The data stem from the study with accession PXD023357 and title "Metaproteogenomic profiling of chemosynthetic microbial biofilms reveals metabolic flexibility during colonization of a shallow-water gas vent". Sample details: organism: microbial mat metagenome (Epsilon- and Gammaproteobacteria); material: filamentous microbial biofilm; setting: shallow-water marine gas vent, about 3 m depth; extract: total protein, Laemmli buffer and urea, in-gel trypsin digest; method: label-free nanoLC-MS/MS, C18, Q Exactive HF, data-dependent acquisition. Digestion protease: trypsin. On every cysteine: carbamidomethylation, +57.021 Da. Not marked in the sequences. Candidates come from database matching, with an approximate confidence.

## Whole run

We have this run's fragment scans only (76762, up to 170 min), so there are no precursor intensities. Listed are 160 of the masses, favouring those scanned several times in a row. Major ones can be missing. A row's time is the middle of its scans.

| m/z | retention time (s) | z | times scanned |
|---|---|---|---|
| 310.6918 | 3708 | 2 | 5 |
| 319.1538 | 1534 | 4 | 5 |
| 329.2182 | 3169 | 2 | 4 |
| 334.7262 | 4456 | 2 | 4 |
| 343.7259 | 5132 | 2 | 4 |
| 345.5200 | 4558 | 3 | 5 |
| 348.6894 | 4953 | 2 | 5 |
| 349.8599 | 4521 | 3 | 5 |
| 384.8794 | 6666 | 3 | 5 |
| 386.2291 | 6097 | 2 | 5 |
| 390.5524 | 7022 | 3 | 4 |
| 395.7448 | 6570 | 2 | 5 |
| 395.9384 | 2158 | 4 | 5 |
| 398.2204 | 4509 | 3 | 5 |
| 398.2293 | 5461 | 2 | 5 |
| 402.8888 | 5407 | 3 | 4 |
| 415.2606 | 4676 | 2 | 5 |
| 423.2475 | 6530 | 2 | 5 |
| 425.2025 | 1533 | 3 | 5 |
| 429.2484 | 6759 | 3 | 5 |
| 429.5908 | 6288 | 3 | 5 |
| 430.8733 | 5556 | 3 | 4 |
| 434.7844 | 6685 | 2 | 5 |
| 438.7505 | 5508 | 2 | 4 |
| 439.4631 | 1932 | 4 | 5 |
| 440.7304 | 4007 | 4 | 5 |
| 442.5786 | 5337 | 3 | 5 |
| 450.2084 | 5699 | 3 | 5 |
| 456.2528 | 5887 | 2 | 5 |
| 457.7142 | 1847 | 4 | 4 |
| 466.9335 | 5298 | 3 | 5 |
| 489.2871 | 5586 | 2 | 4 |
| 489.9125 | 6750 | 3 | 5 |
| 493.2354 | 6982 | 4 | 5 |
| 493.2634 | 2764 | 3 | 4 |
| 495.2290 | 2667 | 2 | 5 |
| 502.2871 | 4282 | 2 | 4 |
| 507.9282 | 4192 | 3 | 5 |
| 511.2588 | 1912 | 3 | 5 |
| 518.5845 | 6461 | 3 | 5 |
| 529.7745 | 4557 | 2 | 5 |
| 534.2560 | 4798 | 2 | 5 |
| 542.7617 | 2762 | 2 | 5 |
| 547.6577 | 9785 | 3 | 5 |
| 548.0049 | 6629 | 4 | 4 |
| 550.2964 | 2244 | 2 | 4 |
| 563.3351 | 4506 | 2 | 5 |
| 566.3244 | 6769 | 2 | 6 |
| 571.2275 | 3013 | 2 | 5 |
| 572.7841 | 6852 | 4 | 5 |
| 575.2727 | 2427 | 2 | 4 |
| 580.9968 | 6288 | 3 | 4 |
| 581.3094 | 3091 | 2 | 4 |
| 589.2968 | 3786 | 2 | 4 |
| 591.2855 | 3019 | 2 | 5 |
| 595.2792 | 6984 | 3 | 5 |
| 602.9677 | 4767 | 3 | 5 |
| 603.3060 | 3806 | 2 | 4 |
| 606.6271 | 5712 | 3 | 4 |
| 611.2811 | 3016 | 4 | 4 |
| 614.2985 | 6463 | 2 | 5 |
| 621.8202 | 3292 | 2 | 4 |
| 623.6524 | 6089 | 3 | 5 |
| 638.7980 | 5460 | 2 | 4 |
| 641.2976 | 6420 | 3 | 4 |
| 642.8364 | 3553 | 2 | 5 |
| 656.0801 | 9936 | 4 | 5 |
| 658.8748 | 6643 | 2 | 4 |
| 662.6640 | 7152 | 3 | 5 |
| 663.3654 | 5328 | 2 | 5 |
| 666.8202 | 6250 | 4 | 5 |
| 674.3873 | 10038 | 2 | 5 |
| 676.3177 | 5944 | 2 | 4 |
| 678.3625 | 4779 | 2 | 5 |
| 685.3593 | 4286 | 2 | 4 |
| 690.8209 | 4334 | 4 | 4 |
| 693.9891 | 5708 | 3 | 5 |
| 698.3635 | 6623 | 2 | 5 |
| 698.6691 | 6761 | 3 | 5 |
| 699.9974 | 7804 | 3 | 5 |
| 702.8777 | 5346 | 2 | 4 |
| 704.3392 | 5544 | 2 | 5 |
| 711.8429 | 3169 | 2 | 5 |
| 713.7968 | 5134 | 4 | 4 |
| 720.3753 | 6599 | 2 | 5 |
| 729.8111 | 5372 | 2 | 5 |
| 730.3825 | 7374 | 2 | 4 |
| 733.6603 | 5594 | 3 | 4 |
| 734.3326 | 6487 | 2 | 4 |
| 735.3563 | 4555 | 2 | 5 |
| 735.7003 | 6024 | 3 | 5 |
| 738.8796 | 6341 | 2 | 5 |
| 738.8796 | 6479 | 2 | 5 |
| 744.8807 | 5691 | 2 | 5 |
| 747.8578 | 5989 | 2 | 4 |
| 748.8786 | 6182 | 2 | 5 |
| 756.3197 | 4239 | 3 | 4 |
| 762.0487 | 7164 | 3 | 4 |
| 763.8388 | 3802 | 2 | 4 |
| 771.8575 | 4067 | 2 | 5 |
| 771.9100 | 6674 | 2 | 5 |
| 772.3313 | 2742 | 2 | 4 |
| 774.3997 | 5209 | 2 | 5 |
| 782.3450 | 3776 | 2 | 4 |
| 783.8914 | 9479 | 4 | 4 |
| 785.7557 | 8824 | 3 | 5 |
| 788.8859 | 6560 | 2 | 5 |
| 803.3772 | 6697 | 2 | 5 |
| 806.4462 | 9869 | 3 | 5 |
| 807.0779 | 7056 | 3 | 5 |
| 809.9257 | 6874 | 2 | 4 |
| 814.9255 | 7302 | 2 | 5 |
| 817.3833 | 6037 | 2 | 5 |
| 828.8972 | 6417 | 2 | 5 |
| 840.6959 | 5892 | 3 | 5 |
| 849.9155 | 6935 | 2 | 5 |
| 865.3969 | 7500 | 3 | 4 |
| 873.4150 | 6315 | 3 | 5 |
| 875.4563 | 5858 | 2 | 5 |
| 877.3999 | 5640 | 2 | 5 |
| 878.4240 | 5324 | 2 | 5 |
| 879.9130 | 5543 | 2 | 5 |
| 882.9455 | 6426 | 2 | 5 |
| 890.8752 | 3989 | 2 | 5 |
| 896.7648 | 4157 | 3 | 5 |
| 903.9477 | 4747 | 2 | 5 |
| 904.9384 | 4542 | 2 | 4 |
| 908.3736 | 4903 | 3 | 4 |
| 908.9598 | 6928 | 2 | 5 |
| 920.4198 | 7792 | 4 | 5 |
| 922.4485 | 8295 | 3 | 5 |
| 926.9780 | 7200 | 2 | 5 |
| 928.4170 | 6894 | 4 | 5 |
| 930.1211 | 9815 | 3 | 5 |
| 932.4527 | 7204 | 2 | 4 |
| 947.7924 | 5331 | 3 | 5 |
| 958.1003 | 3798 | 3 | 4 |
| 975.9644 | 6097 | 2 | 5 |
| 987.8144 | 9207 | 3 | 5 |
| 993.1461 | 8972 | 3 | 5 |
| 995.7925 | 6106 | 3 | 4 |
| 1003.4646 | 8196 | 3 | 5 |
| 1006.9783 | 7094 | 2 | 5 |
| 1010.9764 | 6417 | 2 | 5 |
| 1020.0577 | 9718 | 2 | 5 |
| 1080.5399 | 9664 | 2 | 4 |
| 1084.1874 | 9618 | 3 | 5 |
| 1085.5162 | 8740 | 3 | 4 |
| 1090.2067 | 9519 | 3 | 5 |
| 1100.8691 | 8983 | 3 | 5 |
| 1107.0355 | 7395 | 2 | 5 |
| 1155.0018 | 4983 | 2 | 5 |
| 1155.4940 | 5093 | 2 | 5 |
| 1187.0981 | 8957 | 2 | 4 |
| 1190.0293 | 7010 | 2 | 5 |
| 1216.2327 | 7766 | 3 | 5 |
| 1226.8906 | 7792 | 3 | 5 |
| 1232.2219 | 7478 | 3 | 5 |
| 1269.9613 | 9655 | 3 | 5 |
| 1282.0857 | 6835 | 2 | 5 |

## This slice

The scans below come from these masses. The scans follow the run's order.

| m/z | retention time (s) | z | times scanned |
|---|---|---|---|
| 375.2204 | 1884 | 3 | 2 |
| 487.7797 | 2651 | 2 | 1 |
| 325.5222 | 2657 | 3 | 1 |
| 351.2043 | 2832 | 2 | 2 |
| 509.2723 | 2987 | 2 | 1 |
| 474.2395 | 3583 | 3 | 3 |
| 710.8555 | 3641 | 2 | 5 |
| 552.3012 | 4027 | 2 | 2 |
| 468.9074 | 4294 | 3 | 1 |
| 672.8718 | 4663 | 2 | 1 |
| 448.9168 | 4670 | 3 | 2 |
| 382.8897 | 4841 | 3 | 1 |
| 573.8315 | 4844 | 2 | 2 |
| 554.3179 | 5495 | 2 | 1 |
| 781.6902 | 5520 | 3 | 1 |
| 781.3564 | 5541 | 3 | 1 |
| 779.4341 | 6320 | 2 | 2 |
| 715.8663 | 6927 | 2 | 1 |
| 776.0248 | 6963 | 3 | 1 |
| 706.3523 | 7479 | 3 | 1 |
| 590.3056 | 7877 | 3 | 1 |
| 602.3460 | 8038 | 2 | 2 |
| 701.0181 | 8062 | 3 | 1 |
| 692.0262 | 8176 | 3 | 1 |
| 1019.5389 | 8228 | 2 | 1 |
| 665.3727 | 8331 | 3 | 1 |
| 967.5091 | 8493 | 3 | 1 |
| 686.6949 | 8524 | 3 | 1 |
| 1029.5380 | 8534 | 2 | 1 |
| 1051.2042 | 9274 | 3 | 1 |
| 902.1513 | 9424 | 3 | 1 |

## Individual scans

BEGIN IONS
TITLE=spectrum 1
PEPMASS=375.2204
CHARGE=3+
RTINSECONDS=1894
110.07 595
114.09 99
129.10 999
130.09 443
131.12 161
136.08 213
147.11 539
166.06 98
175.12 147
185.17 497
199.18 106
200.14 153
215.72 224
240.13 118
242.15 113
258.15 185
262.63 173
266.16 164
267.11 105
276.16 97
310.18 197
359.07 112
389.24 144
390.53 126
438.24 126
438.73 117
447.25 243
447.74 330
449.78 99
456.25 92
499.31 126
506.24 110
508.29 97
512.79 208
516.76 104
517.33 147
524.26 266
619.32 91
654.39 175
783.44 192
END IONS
Sequences that fit: {"VLQEHKIEK": "probable, 85%"}
Assignments: 129.10 is y1-H2O | 110.07 is imm. H | 147.11 is y1 | 185.17 is a2 | 130.09 is y1-NH3 | 447.74 is y7-NH3++ | 447.25 is y7-H2O++ | 512.79 is y8++ | 783.44 is y6 | 258.15 is y2-H2O | 654.39 is y5 | 266.16 is internal HK | 517.33 is y4 | 389.24 is y3 | 242.15 is internal LQ | 267.11 is internal EH | 276.16 is y2 | 508.29 is internal EHKI | 456.25 is y7++

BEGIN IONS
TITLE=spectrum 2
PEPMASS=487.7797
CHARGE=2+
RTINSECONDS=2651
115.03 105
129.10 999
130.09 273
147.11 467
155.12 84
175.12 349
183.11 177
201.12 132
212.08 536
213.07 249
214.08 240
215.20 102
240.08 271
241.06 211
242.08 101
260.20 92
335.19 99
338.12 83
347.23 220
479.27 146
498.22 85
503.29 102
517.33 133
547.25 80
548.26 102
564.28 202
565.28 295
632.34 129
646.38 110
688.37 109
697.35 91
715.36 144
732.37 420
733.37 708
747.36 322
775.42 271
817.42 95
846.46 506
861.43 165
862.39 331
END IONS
Sequences that fit: {"KAEEGISIK": "confident, 99%"}
Assignments: 129.10 is y1-H2O | 846.46 is y8 | 147.11 is y1 | 130.09 is y1-NH3 | 775.42 is y7 | 347.23 is y3 | 183.11 is b2-NH3 | 479.27 is precursor-NH3++ | 715.36 is b7 | 517.33 is y5 | 646.38 is y6 | 260.20 is y2 | 697.35 is b7-H2O | 498.22 is b5-NH3

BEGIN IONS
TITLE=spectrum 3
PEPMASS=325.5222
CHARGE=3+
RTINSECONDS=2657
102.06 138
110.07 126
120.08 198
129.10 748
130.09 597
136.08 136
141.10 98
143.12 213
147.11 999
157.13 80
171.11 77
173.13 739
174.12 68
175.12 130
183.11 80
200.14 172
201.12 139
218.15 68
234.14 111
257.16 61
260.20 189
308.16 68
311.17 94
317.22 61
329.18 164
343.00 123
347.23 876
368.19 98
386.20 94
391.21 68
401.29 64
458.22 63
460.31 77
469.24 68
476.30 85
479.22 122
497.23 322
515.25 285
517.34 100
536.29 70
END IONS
Same neutral mass as scan 2, at another charge and at about the same time. Shared peaks include scan 2's y1, y2, y3 and y5.
Sequences that fit: {"KAEEGISIK": "confident, 99%"}
Assignments: 147.11 is y1 | 347.23 is y3 | 129.10 is y1-H2O | 173.13 is internal IS-CO | 130.09 is y1-NH3 | 497.23 is b5-H2O | 515.25 is b5 | 143.12 is internal GI-CO | 260.20 is y2 | 200.14 is b2 | 329.18 is b3 | 201.12 is internal IS | 102.06 is imm. E | 517.34 is y5 | 311.17 is b3-H2O | 183.11 is b2-NH3 | 460.31 is y4 | 171.11 is internal GI | 174.12 is y3++ | 458.22 is b4

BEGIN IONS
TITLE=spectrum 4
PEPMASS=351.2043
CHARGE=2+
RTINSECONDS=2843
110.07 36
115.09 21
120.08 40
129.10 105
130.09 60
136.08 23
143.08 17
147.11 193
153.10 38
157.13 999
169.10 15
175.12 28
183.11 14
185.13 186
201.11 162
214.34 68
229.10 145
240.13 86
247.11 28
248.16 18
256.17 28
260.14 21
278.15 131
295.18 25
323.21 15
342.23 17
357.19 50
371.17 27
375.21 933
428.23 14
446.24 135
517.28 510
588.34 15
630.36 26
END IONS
Sequences that fit: {"AIAAPMK": "confident, 99%"}
Assignments: 157.13 is a2 | 375.21 is y3 | 517.28 is y5 | 147.11 is y1 | 185.13 is b2 | 201.11 is internal PM-CO | 229.10 is internal PM | 446.24 is y4 | 278.15 is y2 | 129.10 is y1-H2O | 240.13 is internal AAP | 130.09 is y1-NH3 | 357.19 is y3-H2O | 256.17 is b3 | 371.17 is internal AAPM | 630.36 is y6 | 115.09 is internal AA-CO | 260.14 is y2-H2O | 143.08 is internal AA | 169.10 is internal AP | 428.23 is y4-H2O

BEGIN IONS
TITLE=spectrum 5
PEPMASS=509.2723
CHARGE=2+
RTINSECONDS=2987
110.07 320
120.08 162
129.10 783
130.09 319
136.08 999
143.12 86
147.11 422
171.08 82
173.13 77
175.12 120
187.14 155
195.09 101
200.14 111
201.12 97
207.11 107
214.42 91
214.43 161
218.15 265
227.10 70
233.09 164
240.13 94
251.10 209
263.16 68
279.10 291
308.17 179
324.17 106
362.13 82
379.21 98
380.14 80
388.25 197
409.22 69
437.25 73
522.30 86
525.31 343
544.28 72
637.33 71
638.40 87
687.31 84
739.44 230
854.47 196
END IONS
Sequences that fit: {"YDTIHGIAK": "confident, 99%"}
Assignments: 136.08 is imm. Y | 129.10 is y1-H2O | 147.11 is y1 | 525.31 is y5 | 110.07 is imm. H | 130.09 is y1-NH3 | 279.10 is b2 | 218.15 is y2 | 739.44 is y7 | 251.10 is a2 | 388.25 is y4 | 854.47 is y8 | 308.17 is internal IHG | 200.14 is y2-H2O | 195.09 is internal HG | 379.21 is internal HGIA | 201.12 is y2-NH3 | 638.40 is y6 | 687.31 is b6 | 362.13 is b3-H2O | 380.14 is b3 | 409.22 is internal TIHG | 263.16 is y5++

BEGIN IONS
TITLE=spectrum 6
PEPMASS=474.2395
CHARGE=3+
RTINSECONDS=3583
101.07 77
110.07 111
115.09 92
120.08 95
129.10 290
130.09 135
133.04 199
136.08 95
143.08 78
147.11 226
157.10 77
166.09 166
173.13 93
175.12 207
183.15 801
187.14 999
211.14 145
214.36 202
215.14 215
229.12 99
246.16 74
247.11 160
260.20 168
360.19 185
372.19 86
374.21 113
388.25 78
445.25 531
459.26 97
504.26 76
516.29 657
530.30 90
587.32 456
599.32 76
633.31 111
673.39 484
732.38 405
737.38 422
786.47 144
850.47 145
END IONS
Sequences that fit: {"VM(ox)IVASGCAAAQAR": "possible, 50%", "VM(ox)LVASGCAAAQAR": "possible, 50%"}
Leucine and isoleucine cannot be told apart here.
Assignments (top candidate): 516.29 is y5 | 445.25 is y4 | 587.32 is y6 | 175.12 is y1 | 133.04 is imm. C(cam) | 360.19 is b3 | 247.11 is b2 | 374.21 is y3 | 459.26 is b4 | 530.30 is b5 | 101.07 is imm. Q | 599.32 is b6-H2O | 246.16 is y2

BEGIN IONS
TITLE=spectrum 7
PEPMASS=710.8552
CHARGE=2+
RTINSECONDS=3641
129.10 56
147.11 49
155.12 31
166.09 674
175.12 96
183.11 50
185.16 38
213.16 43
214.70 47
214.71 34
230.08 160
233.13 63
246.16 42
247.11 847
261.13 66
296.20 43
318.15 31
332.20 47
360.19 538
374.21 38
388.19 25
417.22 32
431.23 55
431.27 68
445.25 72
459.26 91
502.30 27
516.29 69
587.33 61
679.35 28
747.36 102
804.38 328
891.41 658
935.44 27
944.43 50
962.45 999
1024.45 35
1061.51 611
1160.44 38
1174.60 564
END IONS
Sequences that fit: {"VM(ox)IVASGCAAAQAR": "possible, 50%", "VM(ox)LVASGCAAAQAR": "possible, 50%"}
Leucine and isoleucine cannot be told apart here.
Assignments (top candidate): 962.45 is y10 | 247.11 is b2 | 891.41 is y9 | 1061.51 is y11 | 1174.60 is y12 | 360.19 is b3 | 804.38 is y8 | 747.36 is y7 | 175.12 is y1 | 459.26 is b4 | 445.25 is y4 | 516.29 is y5 | 431.27 is a4 | 261.13 is internal M(ox)I | 233.13 is internal M(ox)I-CO | 587.33 is y6 | 431.23 is internal M(ox)IVA | 183.11 is b2-CH4SO | 944.43 is y10-H2O | 332.20 is a3 | 213.16 is internal IV | 296.20 is b3-CH4SO | 246.16 is y2 | 185.16 is internal IV-CO | 374.21 is y3

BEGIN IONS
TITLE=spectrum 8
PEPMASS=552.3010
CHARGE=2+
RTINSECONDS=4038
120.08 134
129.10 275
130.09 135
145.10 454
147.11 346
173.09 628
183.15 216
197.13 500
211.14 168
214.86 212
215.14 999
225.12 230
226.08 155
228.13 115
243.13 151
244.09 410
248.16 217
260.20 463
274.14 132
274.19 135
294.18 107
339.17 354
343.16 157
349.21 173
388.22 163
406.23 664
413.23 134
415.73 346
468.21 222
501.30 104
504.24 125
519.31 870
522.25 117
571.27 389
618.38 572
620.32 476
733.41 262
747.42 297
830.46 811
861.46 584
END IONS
Sequences that fit: {"TATPLSSADIK": "confident, 98%"}
Assignments: 830.46 is y8 | 173.09 is b2 | 620.32 is y6 | 260.20 is y2 | 145.10 is a2 | 571.27 is internal PLSSAD | 147.11 is y1 | 415.73 is y8++ | 129.10 is y1-H2O | 733.41 is y7 | 130.09 is y1-NH3 | 274.14 is b3
Another precursor seems to contribute: ELNEVLGTTK (2+, m/z 552.30): 243.13 is b2 | 248.16 is y2 | 349.21 is y3 | 406.23 is y4 | 519.31 is y5 | 618.38 is y6 | 747.42 is y7 | 861.46 is y8

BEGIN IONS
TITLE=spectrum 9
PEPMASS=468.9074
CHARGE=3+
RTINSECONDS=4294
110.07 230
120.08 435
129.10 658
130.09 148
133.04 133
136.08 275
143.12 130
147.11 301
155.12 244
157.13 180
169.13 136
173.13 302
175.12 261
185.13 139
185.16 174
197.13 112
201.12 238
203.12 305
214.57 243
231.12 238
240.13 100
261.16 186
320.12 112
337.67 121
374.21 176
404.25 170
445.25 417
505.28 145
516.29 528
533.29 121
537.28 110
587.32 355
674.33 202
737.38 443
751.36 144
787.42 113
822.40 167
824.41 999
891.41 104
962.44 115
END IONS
Sequences that fit: {"VMIVASGCAAAQAR": "possible, 50%", "VMLVASGCAAAQAR": "possible, 50%"}
Leucine and isoleucine cannot be told apart here.
Assignments (top candidate): 516.29 is y5 | 445.25 is y4 | 587.32 is y6 | 203.12 is a2 | 175.12 is y1 | 231.12 is b2 | 374.21 is y3 | 133.04 is imm. C(cam) | 962.44 is y10 | 891.41 is y9

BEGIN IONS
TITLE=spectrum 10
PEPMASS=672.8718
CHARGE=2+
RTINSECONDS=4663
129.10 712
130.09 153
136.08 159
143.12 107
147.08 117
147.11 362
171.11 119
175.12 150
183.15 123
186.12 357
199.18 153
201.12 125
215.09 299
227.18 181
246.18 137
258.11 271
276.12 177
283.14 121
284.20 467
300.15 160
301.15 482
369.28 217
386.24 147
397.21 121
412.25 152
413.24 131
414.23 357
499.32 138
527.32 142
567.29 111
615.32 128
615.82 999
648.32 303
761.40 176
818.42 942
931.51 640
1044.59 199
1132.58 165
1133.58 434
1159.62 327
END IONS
Sequences that fit: {"GKDIIGLGSEEVK": "confident, 99%"}
Assignments: 818.42 is y8 | 129.10 is y1-H2O | 931.51 is y9 | 301.15 is b3 | 284.20 is internal IIG | 147.11 is y1 | 186.12 is b2 | 414.23 is b4 | 1159.62 is y11 | 648.32 is y6 | 1044.59 is y10 | 227.18 is internal II | 761.40 is y7 | 130.09 is y1-NH3 | 199.18 is internal II-CO | 386.24 is a4 | 527.32 is b5 | 499.32 is a5 | 246.18 is y2 | 397.21 is b4-NH3 | 283.14 is b3-H2O | 171.11 is internal IG | 143.12 is internal IG-CO

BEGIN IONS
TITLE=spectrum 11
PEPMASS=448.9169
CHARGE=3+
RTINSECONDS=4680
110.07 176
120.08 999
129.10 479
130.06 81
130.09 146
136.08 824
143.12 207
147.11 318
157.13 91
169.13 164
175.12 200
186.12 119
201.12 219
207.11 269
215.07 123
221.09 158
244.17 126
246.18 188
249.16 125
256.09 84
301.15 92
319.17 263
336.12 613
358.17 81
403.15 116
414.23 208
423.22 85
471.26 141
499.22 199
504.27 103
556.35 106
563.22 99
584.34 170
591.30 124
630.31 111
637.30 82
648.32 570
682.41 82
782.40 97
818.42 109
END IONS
Same neutral mass as scan 10, at another charge and at about the same time. The peaks in common include scan 10's b2, b3, b4, y1, y2, y6 and y8.
Sequences that fit: {"GKDIIGLGSEEVK": "confident, 99%"}
Assignments: 648.32 is y6 | 129.10 is y1-H2O | 147.11 is y1 | 414.23 is b4 | 246.18 is y2 | 584.34 is b6 | 130.09 is y1-NH3 | 591.30 is y5 | 186.12 is b2 | 403.15 is internal GSEE | 630.31 is y6-H2O | 818.42 is y8 | 556.35 is a6 | 504.27 is y4 | 301.15 is b3

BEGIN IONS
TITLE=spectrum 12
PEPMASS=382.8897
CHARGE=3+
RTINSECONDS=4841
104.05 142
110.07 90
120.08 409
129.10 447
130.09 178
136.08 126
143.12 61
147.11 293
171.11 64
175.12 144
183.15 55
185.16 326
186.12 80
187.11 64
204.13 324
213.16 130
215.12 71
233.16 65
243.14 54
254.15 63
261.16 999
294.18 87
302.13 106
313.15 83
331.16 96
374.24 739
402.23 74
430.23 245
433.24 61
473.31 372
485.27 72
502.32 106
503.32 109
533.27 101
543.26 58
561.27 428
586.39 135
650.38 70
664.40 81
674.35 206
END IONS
Sequences that fit: {"KADVM(ox)IVIGGK": "confident, 99%"}
Assignments: 261.16 is y3 | 374.24 is y4 | 129.10 is y1-H2O | 561.27 is b5 | 473.31 is y5 | 185.16 is internal IV-CO | 204.13 is y2 | 147.11 is y1 | 674.35 is b6 | 130.09 is y1-NH3 | 104.05 is imm. M | 586.39 is y6 | 213.16 is internal IV | 533.27 is a5 | 186.12 is y2-H2O | 187.11 is y2-NH3 | 171.11 is internal IG | 143.12 is internal IG-CO | 543.26 is b5-H2O | 243.14 is y3-H2O

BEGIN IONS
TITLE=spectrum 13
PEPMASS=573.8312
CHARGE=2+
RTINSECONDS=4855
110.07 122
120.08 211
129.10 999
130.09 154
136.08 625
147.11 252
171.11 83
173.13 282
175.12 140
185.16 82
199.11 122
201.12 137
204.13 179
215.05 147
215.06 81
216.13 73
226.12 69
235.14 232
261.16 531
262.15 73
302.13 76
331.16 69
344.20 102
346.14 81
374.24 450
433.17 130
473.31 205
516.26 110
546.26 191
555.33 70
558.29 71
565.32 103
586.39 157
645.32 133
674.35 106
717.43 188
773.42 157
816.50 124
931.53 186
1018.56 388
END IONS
Same neutral mass as scan 12, in a different charge state and at about the same time. The peaks in common include that scan's b6, y1, y2, y3, y4, y5 and y6.
Sequences that fit: {"KADVM(ox)IVIGGK": "confident, 99%"}
Assignments: 129.10 is y1-H2O | 261.16 is y3 | 374.24 is y4 | 1018.56 is y10 | 147.11 is y1 | 473.31 is y5 | 204.13 is y2 | 586.39 is y6 | 773.42 is b7 | 130.09 is y1-NH3 | 433.17 is internal ADVM(ox) | 674.35 is b6 | 565.32 is precursor-NH3++

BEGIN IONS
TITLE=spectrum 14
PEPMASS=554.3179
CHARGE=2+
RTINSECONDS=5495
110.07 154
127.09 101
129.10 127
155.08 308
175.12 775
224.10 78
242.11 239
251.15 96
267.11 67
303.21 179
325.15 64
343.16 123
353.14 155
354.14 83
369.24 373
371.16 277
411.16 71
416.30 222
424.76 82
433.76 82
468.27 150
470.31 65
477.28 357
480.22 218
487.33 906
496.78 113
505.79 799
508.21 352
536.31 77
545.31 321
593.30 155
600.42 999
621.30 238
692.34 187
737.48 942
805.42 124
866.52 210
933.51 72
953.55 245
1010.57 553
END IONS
Sequences that fit: {"PGSEHLALKR": "confident, 99%"}
Assignments: 600.42 is y5 | 737.48 is y6 | 487.33 is y4 | 505.79 is y9++ | 175.12 is y1 | 1010.57 is y9 | 369.24 is y6++ | 477.28 is y8++ | 508.21 is b5 | 545.31 is precursor-H2O++ | 155.08 is b2 | 371.16 is b4 | 953.55 is y8 | 242.11 is b3 | 621.30 is b6 | 416.30 is y3 | 480.22 is a5 | 866.52 is y7 | 692.34 is b7 | 303.21 is y2 | 353.14 is b4-H2O | 593.30 is a6 | 110.07 is imm. H | 468.27 is y8-H2O++ | 805.42 is b8 | 343.16 is a4 | 496.78 is y9-H2O++ | 127.09 is a2 | 251.15 is internal HL | 354.14 is internal SEH | 424.76 is y7-H2O++ | 433.76 is y7++ | 224.10 is b3-H2O | 933.51 is b9 | 411.16 is internal GSEH | 267.11 is internal EH | 470.31 is y4-NH3

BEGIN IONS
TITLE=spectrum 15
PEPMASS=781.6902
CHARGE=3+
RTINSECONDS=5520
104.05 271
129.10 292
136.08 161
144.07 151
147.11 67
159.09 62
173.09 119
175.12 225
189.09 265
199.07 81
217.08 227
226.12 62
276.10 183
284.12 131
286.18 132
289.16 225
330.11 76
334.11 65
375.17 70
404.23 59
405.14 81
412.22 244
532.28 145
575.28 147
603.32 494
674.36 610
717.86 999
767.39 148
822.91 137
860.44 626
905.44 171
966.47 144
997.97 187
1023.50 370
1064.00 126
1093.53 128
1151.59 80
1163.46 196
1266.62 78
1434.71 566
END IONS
Sequences that fit: {"DTMGEM(ox)QVPADKYWAAQTQR via the M+1 peak": "confident, 99%"}
Assignments: 717.86 is y12++ | 860.44 is y7 | 674.36 is y6 | 1434.71 is y12 | 603.32 is y5 | 1023.50 is y8 | 104.05 is imm. M | 189.09 is a2 | 412.22 is internal PADK | 217.08 is b2 | 175.12 is y1 | 997.97 is y17++ | 276.10 is internal M(ox)Q | 136.08 is imm. Y | 767.39 is y13++ | 575.28 is internal PADKY | 532.28 is y4 | 822.91 is y14-NH3++ | 284.12 is internal PAD | 405.14 is b4 | 199.07 is b2-H2O | 1151.59 is y9 | 1266.62 is y10 | 330.11 is b3-H2O | 375.17 is internal M(ox)QV | 334.11 is internal GEM(ox) | 159.09 is imm. W | 404.23 is y3

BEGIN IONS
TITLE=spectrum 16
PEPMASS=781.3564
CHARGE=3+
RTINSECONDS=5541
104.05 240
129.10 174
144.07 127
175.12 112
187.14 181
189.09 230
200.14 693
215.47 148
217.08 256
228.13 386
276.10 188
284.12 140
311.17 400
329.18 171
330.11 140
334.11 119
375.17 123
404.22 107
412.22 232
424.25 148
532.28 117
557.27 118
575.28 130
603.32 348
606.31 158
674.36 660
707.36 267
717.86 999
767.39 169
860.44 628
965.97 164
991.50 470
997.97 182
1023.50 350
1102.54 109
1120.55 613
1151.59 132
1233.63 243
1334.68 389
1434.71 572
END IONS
Sequences that fit: {"DTMGEM(ox)QVPADKYWAAQTQR": "confident, 99%"}
Assignments: 717.86 is y12++ | 674.36 is y6 | 860.44 is y7 | 1434.71 is y12 | 1023.50 is y8 | 603.32 is y5 | 217.08 is b2 | 104.05 is imm. M | 412.22 is internal PADK | 189.09 is a2 | 276.10 is internal M(ox)Q | 997.97 is y17++ | 767.39 is y13++ | 965.97 is y17-CH4SO++ | 284.12 is internal PAD | 330.11 is b3-H2O | 1151.59 is y9 | 575.28 is internal PADKY | 375.17 is internal M(ox)QV | 334.11 is internal GEM(ox) | 532.28 is y4 | 175.12 is y1 | 404.22 is y3
Another precursor seems to contribute: NITIEGNISGTDSIK (2+, m/z 781.41): 228.13 is b2 | 329.18 is b3 | 707.36 is y7 | 991.50 is y10 | 1120.55 is y11 | 1233.63 is y12 | 1334.68 is y13

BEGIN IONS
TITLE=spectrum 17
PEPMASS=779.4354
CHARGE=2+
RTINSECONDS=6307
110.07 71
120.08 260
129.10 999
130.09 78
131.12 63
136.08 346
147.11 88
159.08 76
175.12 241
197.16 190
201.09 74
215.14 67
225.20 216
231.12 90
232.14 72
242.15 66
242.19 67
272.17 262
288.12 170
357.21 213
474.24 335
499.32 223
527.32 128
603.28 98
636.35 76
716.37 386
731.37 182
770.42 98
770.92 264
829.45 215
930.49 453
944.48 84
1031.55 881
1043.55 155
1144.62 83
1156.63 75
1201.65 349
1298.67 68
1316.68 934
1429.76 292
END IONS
Sequences that fit: not identified

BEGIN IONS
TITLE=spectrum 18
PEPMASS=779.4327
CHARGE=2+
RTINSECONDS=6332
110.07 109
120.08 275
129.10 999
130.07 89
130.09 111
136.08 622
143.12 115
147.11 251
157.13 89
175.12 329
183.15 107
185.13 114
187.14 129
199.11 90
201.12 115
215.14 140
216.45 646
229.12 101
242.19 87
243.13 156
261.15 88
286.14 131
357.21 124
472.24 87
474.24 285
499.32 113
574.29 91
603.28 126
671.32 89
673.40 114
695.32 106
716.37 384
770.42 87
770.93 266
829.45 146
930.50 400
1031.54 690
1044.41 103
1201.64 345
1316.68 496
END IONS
Sequences that fit: no peptide assigned

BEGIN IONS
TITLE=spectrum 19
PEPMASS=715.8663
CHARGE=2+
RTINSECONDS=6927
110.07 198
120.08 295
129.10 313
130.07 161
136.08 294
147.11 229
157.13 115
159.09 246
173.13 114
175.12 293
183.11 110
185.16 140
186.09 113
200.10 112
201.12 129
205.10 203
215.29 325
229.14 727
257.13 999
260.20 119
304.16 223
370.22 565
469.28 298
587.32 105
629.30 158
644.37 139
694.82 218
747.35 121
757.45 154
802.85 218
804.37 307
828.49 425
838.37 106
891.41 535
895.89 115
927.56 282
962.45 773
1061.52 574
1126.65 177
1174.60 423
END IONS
Sequences that fit: {"(+26)-VMIVASGCAAAQAR": "possible, 40%", "(+26)-VMLVASGCAAAQAR": "possible, 40%"}
Leucine and isoleucine cannot be told apart here.
Assignments (top candidate): 257.13 is b2 | 962.45 is y10 | 229.14 is a2 | 1061.52 is y11 | 370.22 is b3 | 891.41 is y9 | 1174.60 is y12 | 804.37 is y8 | 469.28 is b4 | 175.12 is y1 | 747.35 is y7 | 200.10 is internal AQ | 587.32 is y6

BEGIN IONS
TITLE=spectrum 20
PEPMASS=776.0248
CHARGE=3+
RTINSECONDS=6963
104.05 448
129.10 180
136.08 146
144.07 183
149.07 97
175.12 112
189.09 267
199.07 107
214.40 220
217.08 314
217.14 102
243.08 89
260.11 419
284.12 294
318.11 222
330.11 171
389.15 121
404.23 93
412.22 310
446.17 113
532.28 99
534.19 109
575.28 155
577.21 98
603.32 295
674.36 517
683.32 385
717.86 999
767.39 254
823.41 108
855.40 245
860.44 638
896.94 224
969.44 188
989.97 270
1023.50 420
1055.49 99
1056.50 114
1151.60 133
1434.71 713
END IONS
Relative to scan 16, this peptide measures about 15.99 Da lighter. Recurring here: scan 16's y5, y6, y7, y8, y9, y12, y12++ and y13++. Moved by the same mass, divided by the ion's charge: that scan's y17++ to 989.97.
Sequences that fit: {"DTMGEMQVPADKYWAAQTQR": "confident, 99%"}
Assignments: 717.86 is y12++ | 1434.71 is y12 | 860.44 is y7 | 674.36 is y6 | 104.05 is imm. M | 1023.50 is y8 | 260.11 is internal MQ | 217.08 is b2 | 412.22 is internal PADK | 603.32 is y5 | 284.12 is internal PAD | 989.97 is y17++ | 189.09 is a2 | 767.39 is y13++ | 896.94 is y15++ | 318.11 is internal MGE | 330.11 is b3-H2O | 575.28 is internal PADKY | 136.08 is imm. Y | 1151.60 is y9 | 389.15 is internal EMQ | 446.17 is internal GEMQ | 175.12 is y1 | 534.19 is b5 | 199.07 is b2-H2O | 1055.49 is y18++ | 532.28 is y4 | 404.23 is y3

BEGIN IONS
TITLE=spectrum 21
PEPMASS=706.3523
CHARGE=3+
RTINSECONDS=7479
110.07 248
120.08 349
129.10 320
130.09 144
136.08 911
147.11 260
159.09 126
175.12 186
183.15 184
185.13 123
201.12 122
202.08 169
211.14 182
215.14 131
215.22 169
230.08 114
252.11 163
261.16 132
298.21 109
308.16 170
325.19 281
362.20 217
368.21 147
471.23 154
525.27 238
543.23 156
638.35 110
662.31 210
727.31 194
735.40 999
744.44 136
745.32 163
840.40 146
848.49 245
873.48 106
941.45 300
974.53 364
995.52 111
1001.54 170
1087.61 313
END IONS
Sequences that fit: {"NHYQTTLTYM(ox)IPLYTGGK": "confident, 99%"}
Assignments: 735.40 is y7 | 136.08 is imm. Y | 129.10 is y1-H2O | 941.45 is b8-H2O | 147.11 is y1 | 110.07 is imm. H | 848.49 is y8 | 525.27 is y5 | 362.20 is y4 | 727.31 is b6-H2O | 183.15 is internal IP-CO | 211.14 is internal IP | 745.32 is b6 | 252.11 is b2 | 543.23 is b4 | 471.23 is b8-H2O++ | 368.21 is y7++ | 840.40 is b7-H2O | 130.09 is y1-NH3 | 261.16 is y3 | 215.14 is internal TL | 995.52 is y9 | 638.35 is y6
Another precursor seems to contribute: NPILTENITGLAR (2+, m/z 706.40): 175.12 is y1 | 325.19 is b3 | 744.44 is y7 | 873.48 is y8 | 974.53 is y9 | 1087.61 is y10

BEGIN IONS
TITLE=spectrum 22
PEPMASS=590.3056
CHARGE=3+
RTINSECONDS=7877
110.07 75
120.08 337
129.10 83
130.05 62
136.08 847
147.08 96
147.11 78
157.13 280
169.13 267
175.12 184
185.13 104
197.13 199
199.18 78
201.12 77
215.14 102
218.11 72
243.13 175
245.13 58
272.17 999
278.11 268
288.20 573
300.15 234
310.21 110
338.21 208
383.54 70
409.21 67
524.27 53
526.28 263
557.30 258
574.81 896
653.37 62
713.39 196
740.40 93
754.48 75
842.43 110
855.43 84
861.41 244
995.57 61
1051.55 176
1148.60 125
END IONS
Sequences that fit: {"GGYFPVPPVDSLHDIR": "likely, 75%", "GGYFPVPPVDSLHDLR": "unlikely, 25%"}
Leucine and isoleucine cannot be told apart here.
Assignments (top candidate): 574.81 is y10++ | 136.08 is imm. Y | 288.20 is y2 | 120.08 is imm. F | 278.11 is b3 | 169.13 is internal PV-CO | 526.28 is y9++ | 197.13 is internal PV | 175.12 is y1 | 1051.55 is y9 | 1148.60 is y10 | 740.40 is y6 | 855.43 is y7 | 201.12 is internal SL | 110.07 is imm. H | 409.21 is internal PPVD | 653.37 is y5 | 245.13 is internal FP

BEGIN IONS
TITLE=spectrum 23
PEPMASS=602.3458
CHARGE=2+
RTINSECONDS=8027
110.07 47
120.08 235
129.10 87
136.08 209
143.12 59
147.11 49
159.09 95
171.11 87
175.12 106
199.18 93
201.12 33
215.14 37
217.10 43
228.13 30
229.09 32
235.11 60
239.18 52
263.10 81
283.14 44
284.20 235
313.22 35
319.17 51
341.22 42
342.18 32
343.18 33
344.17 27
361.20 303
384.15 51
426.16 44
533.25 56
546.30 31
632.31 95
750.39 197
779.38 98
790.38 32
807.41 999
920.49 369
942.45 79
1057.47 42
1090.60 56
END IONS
Sequences that fit: {"LGIIGFGNIGSR": "confident, 99%"}
Assignments: 807.41 is y8 | 920.49 is y9 | 284.20 is b3 | 120.08 is imm. F | 750.39 is y7 | 175.12 is y1 | 171.11 is b2 | 143.12 is a2 | 1090.60 is y11 | 319.17 is y3 | 341.22 is internal GIIG | 342.18 is internal GNIG | 790.38 is y8-NH3 | 546.30 is y5 | 228.13 is internal NI

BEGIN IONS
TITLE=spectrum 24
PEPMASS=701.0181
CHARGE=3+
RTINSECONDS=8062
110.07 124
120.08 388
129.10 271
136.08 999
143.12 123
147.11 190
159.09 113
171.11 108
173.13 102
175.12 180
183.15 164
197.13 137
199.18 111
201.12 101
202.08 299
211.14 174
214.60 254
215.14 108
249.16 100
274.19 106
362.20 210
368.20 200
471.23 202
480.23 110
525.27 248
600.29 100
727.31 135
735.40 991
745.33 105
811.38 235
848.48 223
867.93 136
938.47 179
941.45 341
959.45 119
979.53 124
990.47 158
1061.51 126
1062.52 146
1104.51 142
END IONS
Compared with scan 21, this peptide measures about 16.00 Da lighter. The peaks in common include scan 21's b6, y1, y4, y5, y7, y7++ and y8. Moved by the same mass: that scan's y9 to 979.53.
Sequences that fit: {"NHYQTTLTYMIPLYTGGK": "probable, 90%"}
Assignments: 136.08 is imm. Y | 735.40 is y7 | 941.45 is b8-H2O | 129.10 is y1-H2O | 525.27 is y5 | 848.48 is y8 | 362.20 is y4 | 471.23 is b8-H2O++ | 368.20 is y7++ | 147.11 is y1 | 211.14 is internal IP | 183.15 is internal IP-CO | 1104.51 is b9-H2O | 197.13 is internal TL-H2O | 727.31 is b6-H2O | 979.53 is y9 | 110.07 is imm. H | 959.45 is b8 | 480.23 is b8++ | 215.14 is internal TL | 745.33 is b6

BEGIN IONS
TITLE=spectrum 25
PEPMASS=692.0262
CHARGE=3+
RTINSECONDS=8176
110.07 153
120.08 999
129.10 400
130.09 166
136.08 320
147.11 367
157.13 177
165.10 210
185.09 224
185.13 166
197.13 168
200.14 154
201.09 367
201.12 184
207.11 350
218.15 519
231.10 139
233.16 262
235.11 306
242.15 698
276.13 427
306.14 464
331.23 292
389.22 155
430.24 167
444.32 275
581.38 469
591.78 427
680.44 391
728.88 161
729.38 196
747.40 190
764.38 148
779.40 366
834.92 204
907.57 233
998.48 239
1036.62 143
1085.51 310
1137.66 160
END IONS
Sequences that fit: {"GAIFQTGM(ox)DTENIVHLIAK": "confident, 99%"}
Assignments: 120.08 is imm. F | 242.15 is b3 | 218.15 is y2 | 581.38 is y5 | 276.13 is internal FQ | 129.10 is y1-H2O | 680.44 is y6 | 147.11 is y1 | 779.40 is y14++ | 331.23 is y3 | 444.32 is y4 | 907.57 is y8 | 834.92 is y15-NH3++ | 729.38 is y13++ iso1 | 747.40 is y14-CH4SO++ | 201.12 is y2-NH3 | 157.13 is internal AI-CO | 185.13 is internal AI | 130.09 is y1-NH3 | 728.88 is y13++ | 1137.66 is y10 | 389.22 is b4 | 200.14 is y2-H2O | 110.07 is imm. H | 1036.62 is y9 | 231.10 is internal TE

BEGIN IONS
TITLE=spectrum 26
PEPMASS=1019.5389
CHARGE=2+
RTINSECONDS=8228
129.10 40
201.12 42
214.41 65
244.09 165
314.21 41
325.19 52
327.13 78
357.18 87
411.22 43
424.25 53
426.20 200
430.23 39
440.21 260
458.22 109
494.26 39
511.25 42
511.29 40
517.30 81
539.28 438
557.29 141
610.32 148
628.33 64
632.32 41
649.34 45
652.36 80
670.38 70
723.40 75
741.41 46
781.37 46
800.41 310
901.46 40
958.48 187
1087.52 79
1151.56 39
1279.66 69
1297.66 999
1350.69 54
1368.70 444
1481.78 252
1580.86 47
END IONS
Sequences that fit: {"DGALTVIAPLEGTPADEAGIK": "confident, 99%"}
Assignments: 1297.66 is y13 | 1368.70 is y14 | 539.28 is b6-H2O | 800.41 is y8 | 440.21 is b5-H2O | 1481.78 is y15 | 958.48 is y10 | 244.09 is b3 | 557.29 is b6 | 458.22 is b5 | 357.18 is b4 | 517.30 is y5 | 652.36 is b7-H2O | 1087.52 is y11 | 723.40 is b8-H2O | 670.38 is b7 | 1279.66 is y13-H2O | 1350.69 is y14-H2O | 1580.86 is y16 | 741.41 is b8 | 649.34 is y13++ | 411.22 is internal APLE | 201.12 is internal TV | 314.21 is internal LTV | 632.32 is y6 | 129.10 is y1-H2O | 901.46 is y9 | 430.23 is a5

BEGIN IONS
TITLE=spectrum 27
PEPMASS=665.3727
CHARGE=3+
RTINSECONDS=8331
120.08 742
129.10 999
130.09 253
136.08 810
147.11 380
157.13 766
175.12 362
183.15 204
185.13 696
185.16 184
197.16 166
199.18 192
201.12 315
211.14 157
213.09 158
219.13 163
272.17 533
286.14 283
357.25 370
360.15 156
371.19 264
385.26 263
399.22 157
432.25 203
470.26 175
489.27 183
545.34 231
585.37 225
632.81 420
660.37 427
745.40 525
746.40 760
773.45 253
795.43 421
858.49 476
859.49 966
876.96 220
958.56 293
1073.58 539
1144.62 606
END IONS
Sequences that fit: {"KIYPDFFENLKIEPIK": "probable, 90%"}
Assignments: 129.10 is y1-H2O | 136.08 is imm. Y | 746.40 is b12-NH3++ | 120.08 is imm. F | 795.43 is y13++ | 147.11 is y1 | 357.25 is y3 | 130.09 is y1-NH3 | 876.96 is y14++ | 360.15 is internal PDF

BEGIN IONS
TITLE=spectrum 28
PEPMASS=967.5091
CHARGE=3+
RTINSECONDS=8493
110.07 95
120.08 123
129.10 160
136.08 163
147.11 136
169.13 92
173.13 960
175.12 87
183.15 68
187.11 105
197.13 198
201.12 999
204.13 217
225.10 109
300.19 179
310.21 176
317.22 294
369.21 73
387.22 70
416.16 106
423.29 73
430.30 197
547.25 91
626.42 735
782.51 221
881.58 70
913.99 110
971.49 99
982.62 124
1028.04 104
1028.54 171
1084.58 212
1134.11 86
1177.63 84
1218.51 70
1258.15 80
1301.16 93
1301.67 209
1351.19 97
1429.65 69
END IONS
Sequences that fit: {"TVVSCSVLLDGEYGYSNVTAGVPVILGK via the M+3 peak": "probable, 90%"}
Assignments: 201.12 is b2 | 173.13 is a2 | 626.42 is y6 | 317.22 is y3 | 782.51 is y8 | 204.13 is y2 | 197.13 is internal VP | 430.30 is y4 | 300.19 is b3 | 310.21 is internal PVI | 136.08 is imm. Y | 129.10 is y1-H2O | 147.11 is y1 | 187.11 is y2-NH3 | 169.13 is internal VP-CO | 547.25 is b5 | 369.21 is b4-H2O | 423.29 is internal PVIL | 387.22 is b4

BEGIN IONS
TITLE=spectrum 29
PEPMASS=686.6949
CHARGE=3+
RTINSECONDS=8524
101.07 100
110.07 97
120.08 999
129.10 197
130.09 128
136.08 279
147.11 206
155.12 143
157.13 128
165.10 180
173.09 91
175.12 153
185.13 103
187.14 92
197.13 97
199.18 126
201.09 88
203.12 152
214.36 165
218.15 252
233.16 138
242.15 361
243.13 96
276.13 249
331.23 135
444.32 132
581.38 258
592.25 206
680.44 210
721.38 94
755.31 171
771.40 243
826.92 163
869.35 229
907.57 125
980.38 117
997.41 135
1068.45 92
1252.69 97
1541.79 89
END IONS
Against scan 25, the neutral mass is about 15.99 Da lighter. The peaks in common include scan 25's b3, y1, y2, y3, y4, y5, y6 and y8. Shifted by that mass, divided by the ion's charge: that scan's y14++ to 771.40.
Sequences that fit: {"GAIFQTGMDTENIVHLIAK": "confident, 99%"}
Assignments: 120.08 is imm. F | 242.15 is b3 | 581.38 is y5 | 218.15 is y2 | 276.13 is internal FQ | 771.40 is y14++ | 680.44 is y6 | 147.11 is y1 | 129.10 is y1-H2O | 826.92 is y15-NH3++ | 331.23 is y3 | 444.32 is y4 | 130.09 is y1-NH3 | 157.13 is internal AI-CO | 907.57 is y8 | 185.13 is internal AI | 101.07 is a2 | 110.07 is imm. H | 1252.69 is y11 | 1541.79 is y14

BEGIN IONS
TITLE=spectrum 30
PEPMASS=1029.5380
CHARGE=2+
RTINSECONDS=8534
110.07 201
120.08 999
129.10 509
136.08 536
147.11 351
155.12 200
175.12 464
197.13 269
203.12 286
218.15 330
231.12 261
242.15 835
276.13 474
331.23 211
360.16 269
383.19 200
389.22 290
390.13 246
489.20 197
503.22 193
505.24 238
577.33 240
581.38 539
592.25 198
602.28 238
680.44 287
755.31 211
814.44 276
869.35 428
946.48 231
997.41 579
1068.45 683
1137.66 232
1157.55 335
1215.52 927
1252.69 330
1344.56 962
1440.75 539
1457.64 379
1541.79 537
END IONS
Same neutral mass as scan 29, in a different charge state and at about the same time. The peaks in common include scan 29's b3, y1, y2, y3, y5, y6, y11 and y14.
Sequences that fit: {"GAIFQTGMDTENIVHLIAK": "confident, 99%"}
Assignments: 120.08 is imm. F | 242.15 is b3 | 581.38 is y5 | 1440.75 is y13 | 1541.79 is y14 | 129.10 is y1-H2O | 147.11 is y1 | 218.15 is y2 | 1252.69 is y11 | 389.22 is b4 | 680.44 is y6 | 1137.66 is y10 | 331.23 is y3 | 110.07 is imm. H

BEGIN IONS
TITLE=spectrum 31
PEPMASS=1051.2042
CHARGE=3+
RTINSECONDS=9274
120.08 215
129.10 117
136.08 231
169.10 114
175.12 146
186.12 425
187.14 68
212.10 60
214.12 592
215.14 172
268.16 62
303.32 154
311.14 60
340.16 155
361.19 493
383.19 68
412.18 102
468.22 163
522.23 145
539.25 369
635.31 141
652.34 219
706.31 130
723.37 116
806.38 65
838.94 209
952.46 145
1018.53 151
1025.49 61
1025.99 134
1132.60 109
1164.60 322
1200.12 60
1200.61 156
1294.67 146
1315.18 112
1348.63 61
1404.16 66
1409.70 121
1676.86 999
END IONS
Sequences that fit: unidentified

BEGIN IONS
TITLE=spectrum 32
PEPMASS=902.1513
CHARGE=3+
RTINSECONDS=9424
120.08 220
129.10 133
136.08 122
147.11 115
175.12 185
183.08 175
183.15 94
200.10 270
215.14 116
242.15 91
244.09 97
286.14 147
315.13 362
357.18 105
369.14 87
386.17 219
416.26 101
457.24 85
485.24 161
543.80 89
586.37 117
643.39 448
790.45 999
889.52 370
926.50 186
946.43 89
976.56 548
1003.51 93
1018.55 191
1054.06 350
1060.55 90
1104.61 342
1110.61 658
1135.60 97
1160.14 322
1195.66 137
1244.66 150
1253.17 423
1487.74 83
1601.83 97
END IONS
Sequences that fit: {"AQDAVLATRPFSETLQSVFGGLIQR": "confident, 99%"}
Assignments: 790.45 is y7 | 1110.61 is y20++ | 976.56 is y9 | 643.39 is y6 | 1253.17 is y23++ | 889.52 is y8 | 315.13 is b3 | 1054.06 is y19++ | 1104.61 is y10 | 1160.14 is y21++ | 200.10 is b2 | 120.08 is imm. F | 386.17 is b4 | 1018.55 is y18++ | 926.50 is b9 | 175.12 is y1 | 183.08 is b2-NH3 | 485.24 is b5 | 1244.66 is y23-NH3++ | 286.14 is internal DAV | 1195.66 is y22++ | 586.37 is y5 | 215.14 is internal TL | 416.26 is y3 | 244.09 is internal QD | 242.15 is internal LQ | 543.80 is y10-H2O++ | 369.14 is b4-NH3 | 457.24 is a5 | 1487.74 is b14

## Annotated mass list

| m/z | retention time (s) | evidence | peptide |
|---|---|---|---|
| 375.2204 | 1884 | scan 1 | VLQEHKIEK |
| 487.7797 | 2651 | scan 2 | KAEEGISIK |
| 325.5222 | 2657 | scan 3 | KAEEGISIK |
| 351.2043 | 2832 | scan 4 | AIAAPMK |
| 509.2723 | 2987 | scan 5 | YDTIHGIAK |
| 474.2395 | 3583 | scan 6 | VM(ox)IVASGCAAAQAR (I or L uncertain) |
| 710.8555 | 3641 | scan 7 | VM(ox)IVASGCAAAQAR (I or L uncertain) |
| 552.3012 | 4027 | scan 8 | TATPLSSADIK |
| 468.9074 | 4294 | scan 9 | VMIVASGCAAAQAR (I or L uncertain) |
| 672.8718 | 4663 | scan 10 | GKDIIGLGSEEVK |
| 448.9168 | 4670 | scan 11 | GKDIIGLGSEEVK |
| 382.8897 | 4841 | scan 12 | KADVM(ox)IVIGGK |
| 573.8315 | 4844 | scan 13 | KADVM(ox)IVIGGK |
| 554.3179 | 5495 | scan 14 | PGSEHLALKR |
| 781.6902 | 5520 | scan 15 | DTMGEM(ox)QVPADKYWAAQTQR via the M+1 peak |
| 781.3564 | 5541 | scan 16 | DTMGEM(ox)QVPADKYWAAQTQR |
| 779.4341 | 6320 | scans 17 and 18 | no label |
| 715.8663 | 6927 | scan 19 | (+26)-VMIVASGCAAAQAR (I or L uncertain) |
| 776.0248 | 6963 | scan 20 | DTMGEMQVPADKYWAAQTQR |
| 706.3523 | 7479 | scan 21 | NHYQTTLTYM(ox)IPLYTGGK |
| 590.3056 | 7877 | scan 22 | GGYFPVPPVDSLHDIR (I or L uncertain) |
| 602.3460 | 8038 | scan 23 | LGIIGFGNIGSR |
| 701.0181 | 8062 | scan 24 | NHYQTTLTYMIPLYTGGK |
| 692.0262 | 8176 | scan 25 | GAIFQTGM(ox)DTENIVHLIAK |
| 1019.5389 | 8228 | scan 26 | DGALTVIAPLEGTPADEAGIK |
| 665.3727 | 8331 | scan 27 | KIYPDFFENLKIEPIK |
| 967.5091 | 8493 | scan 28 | TVVSCSVLLDGEYGYSNVTAGVPVILGK via the M+3 peak |
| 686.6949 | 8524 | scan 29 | GAIFQTGMDTENIVHLIAK |
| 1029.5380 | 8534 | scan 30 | GAIFQTGMDTENIVHLIAK |
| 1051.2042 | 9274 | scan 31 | no label |
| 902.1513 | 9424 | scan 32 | AQDAVLATRPFSETLQSVFGGLIQR |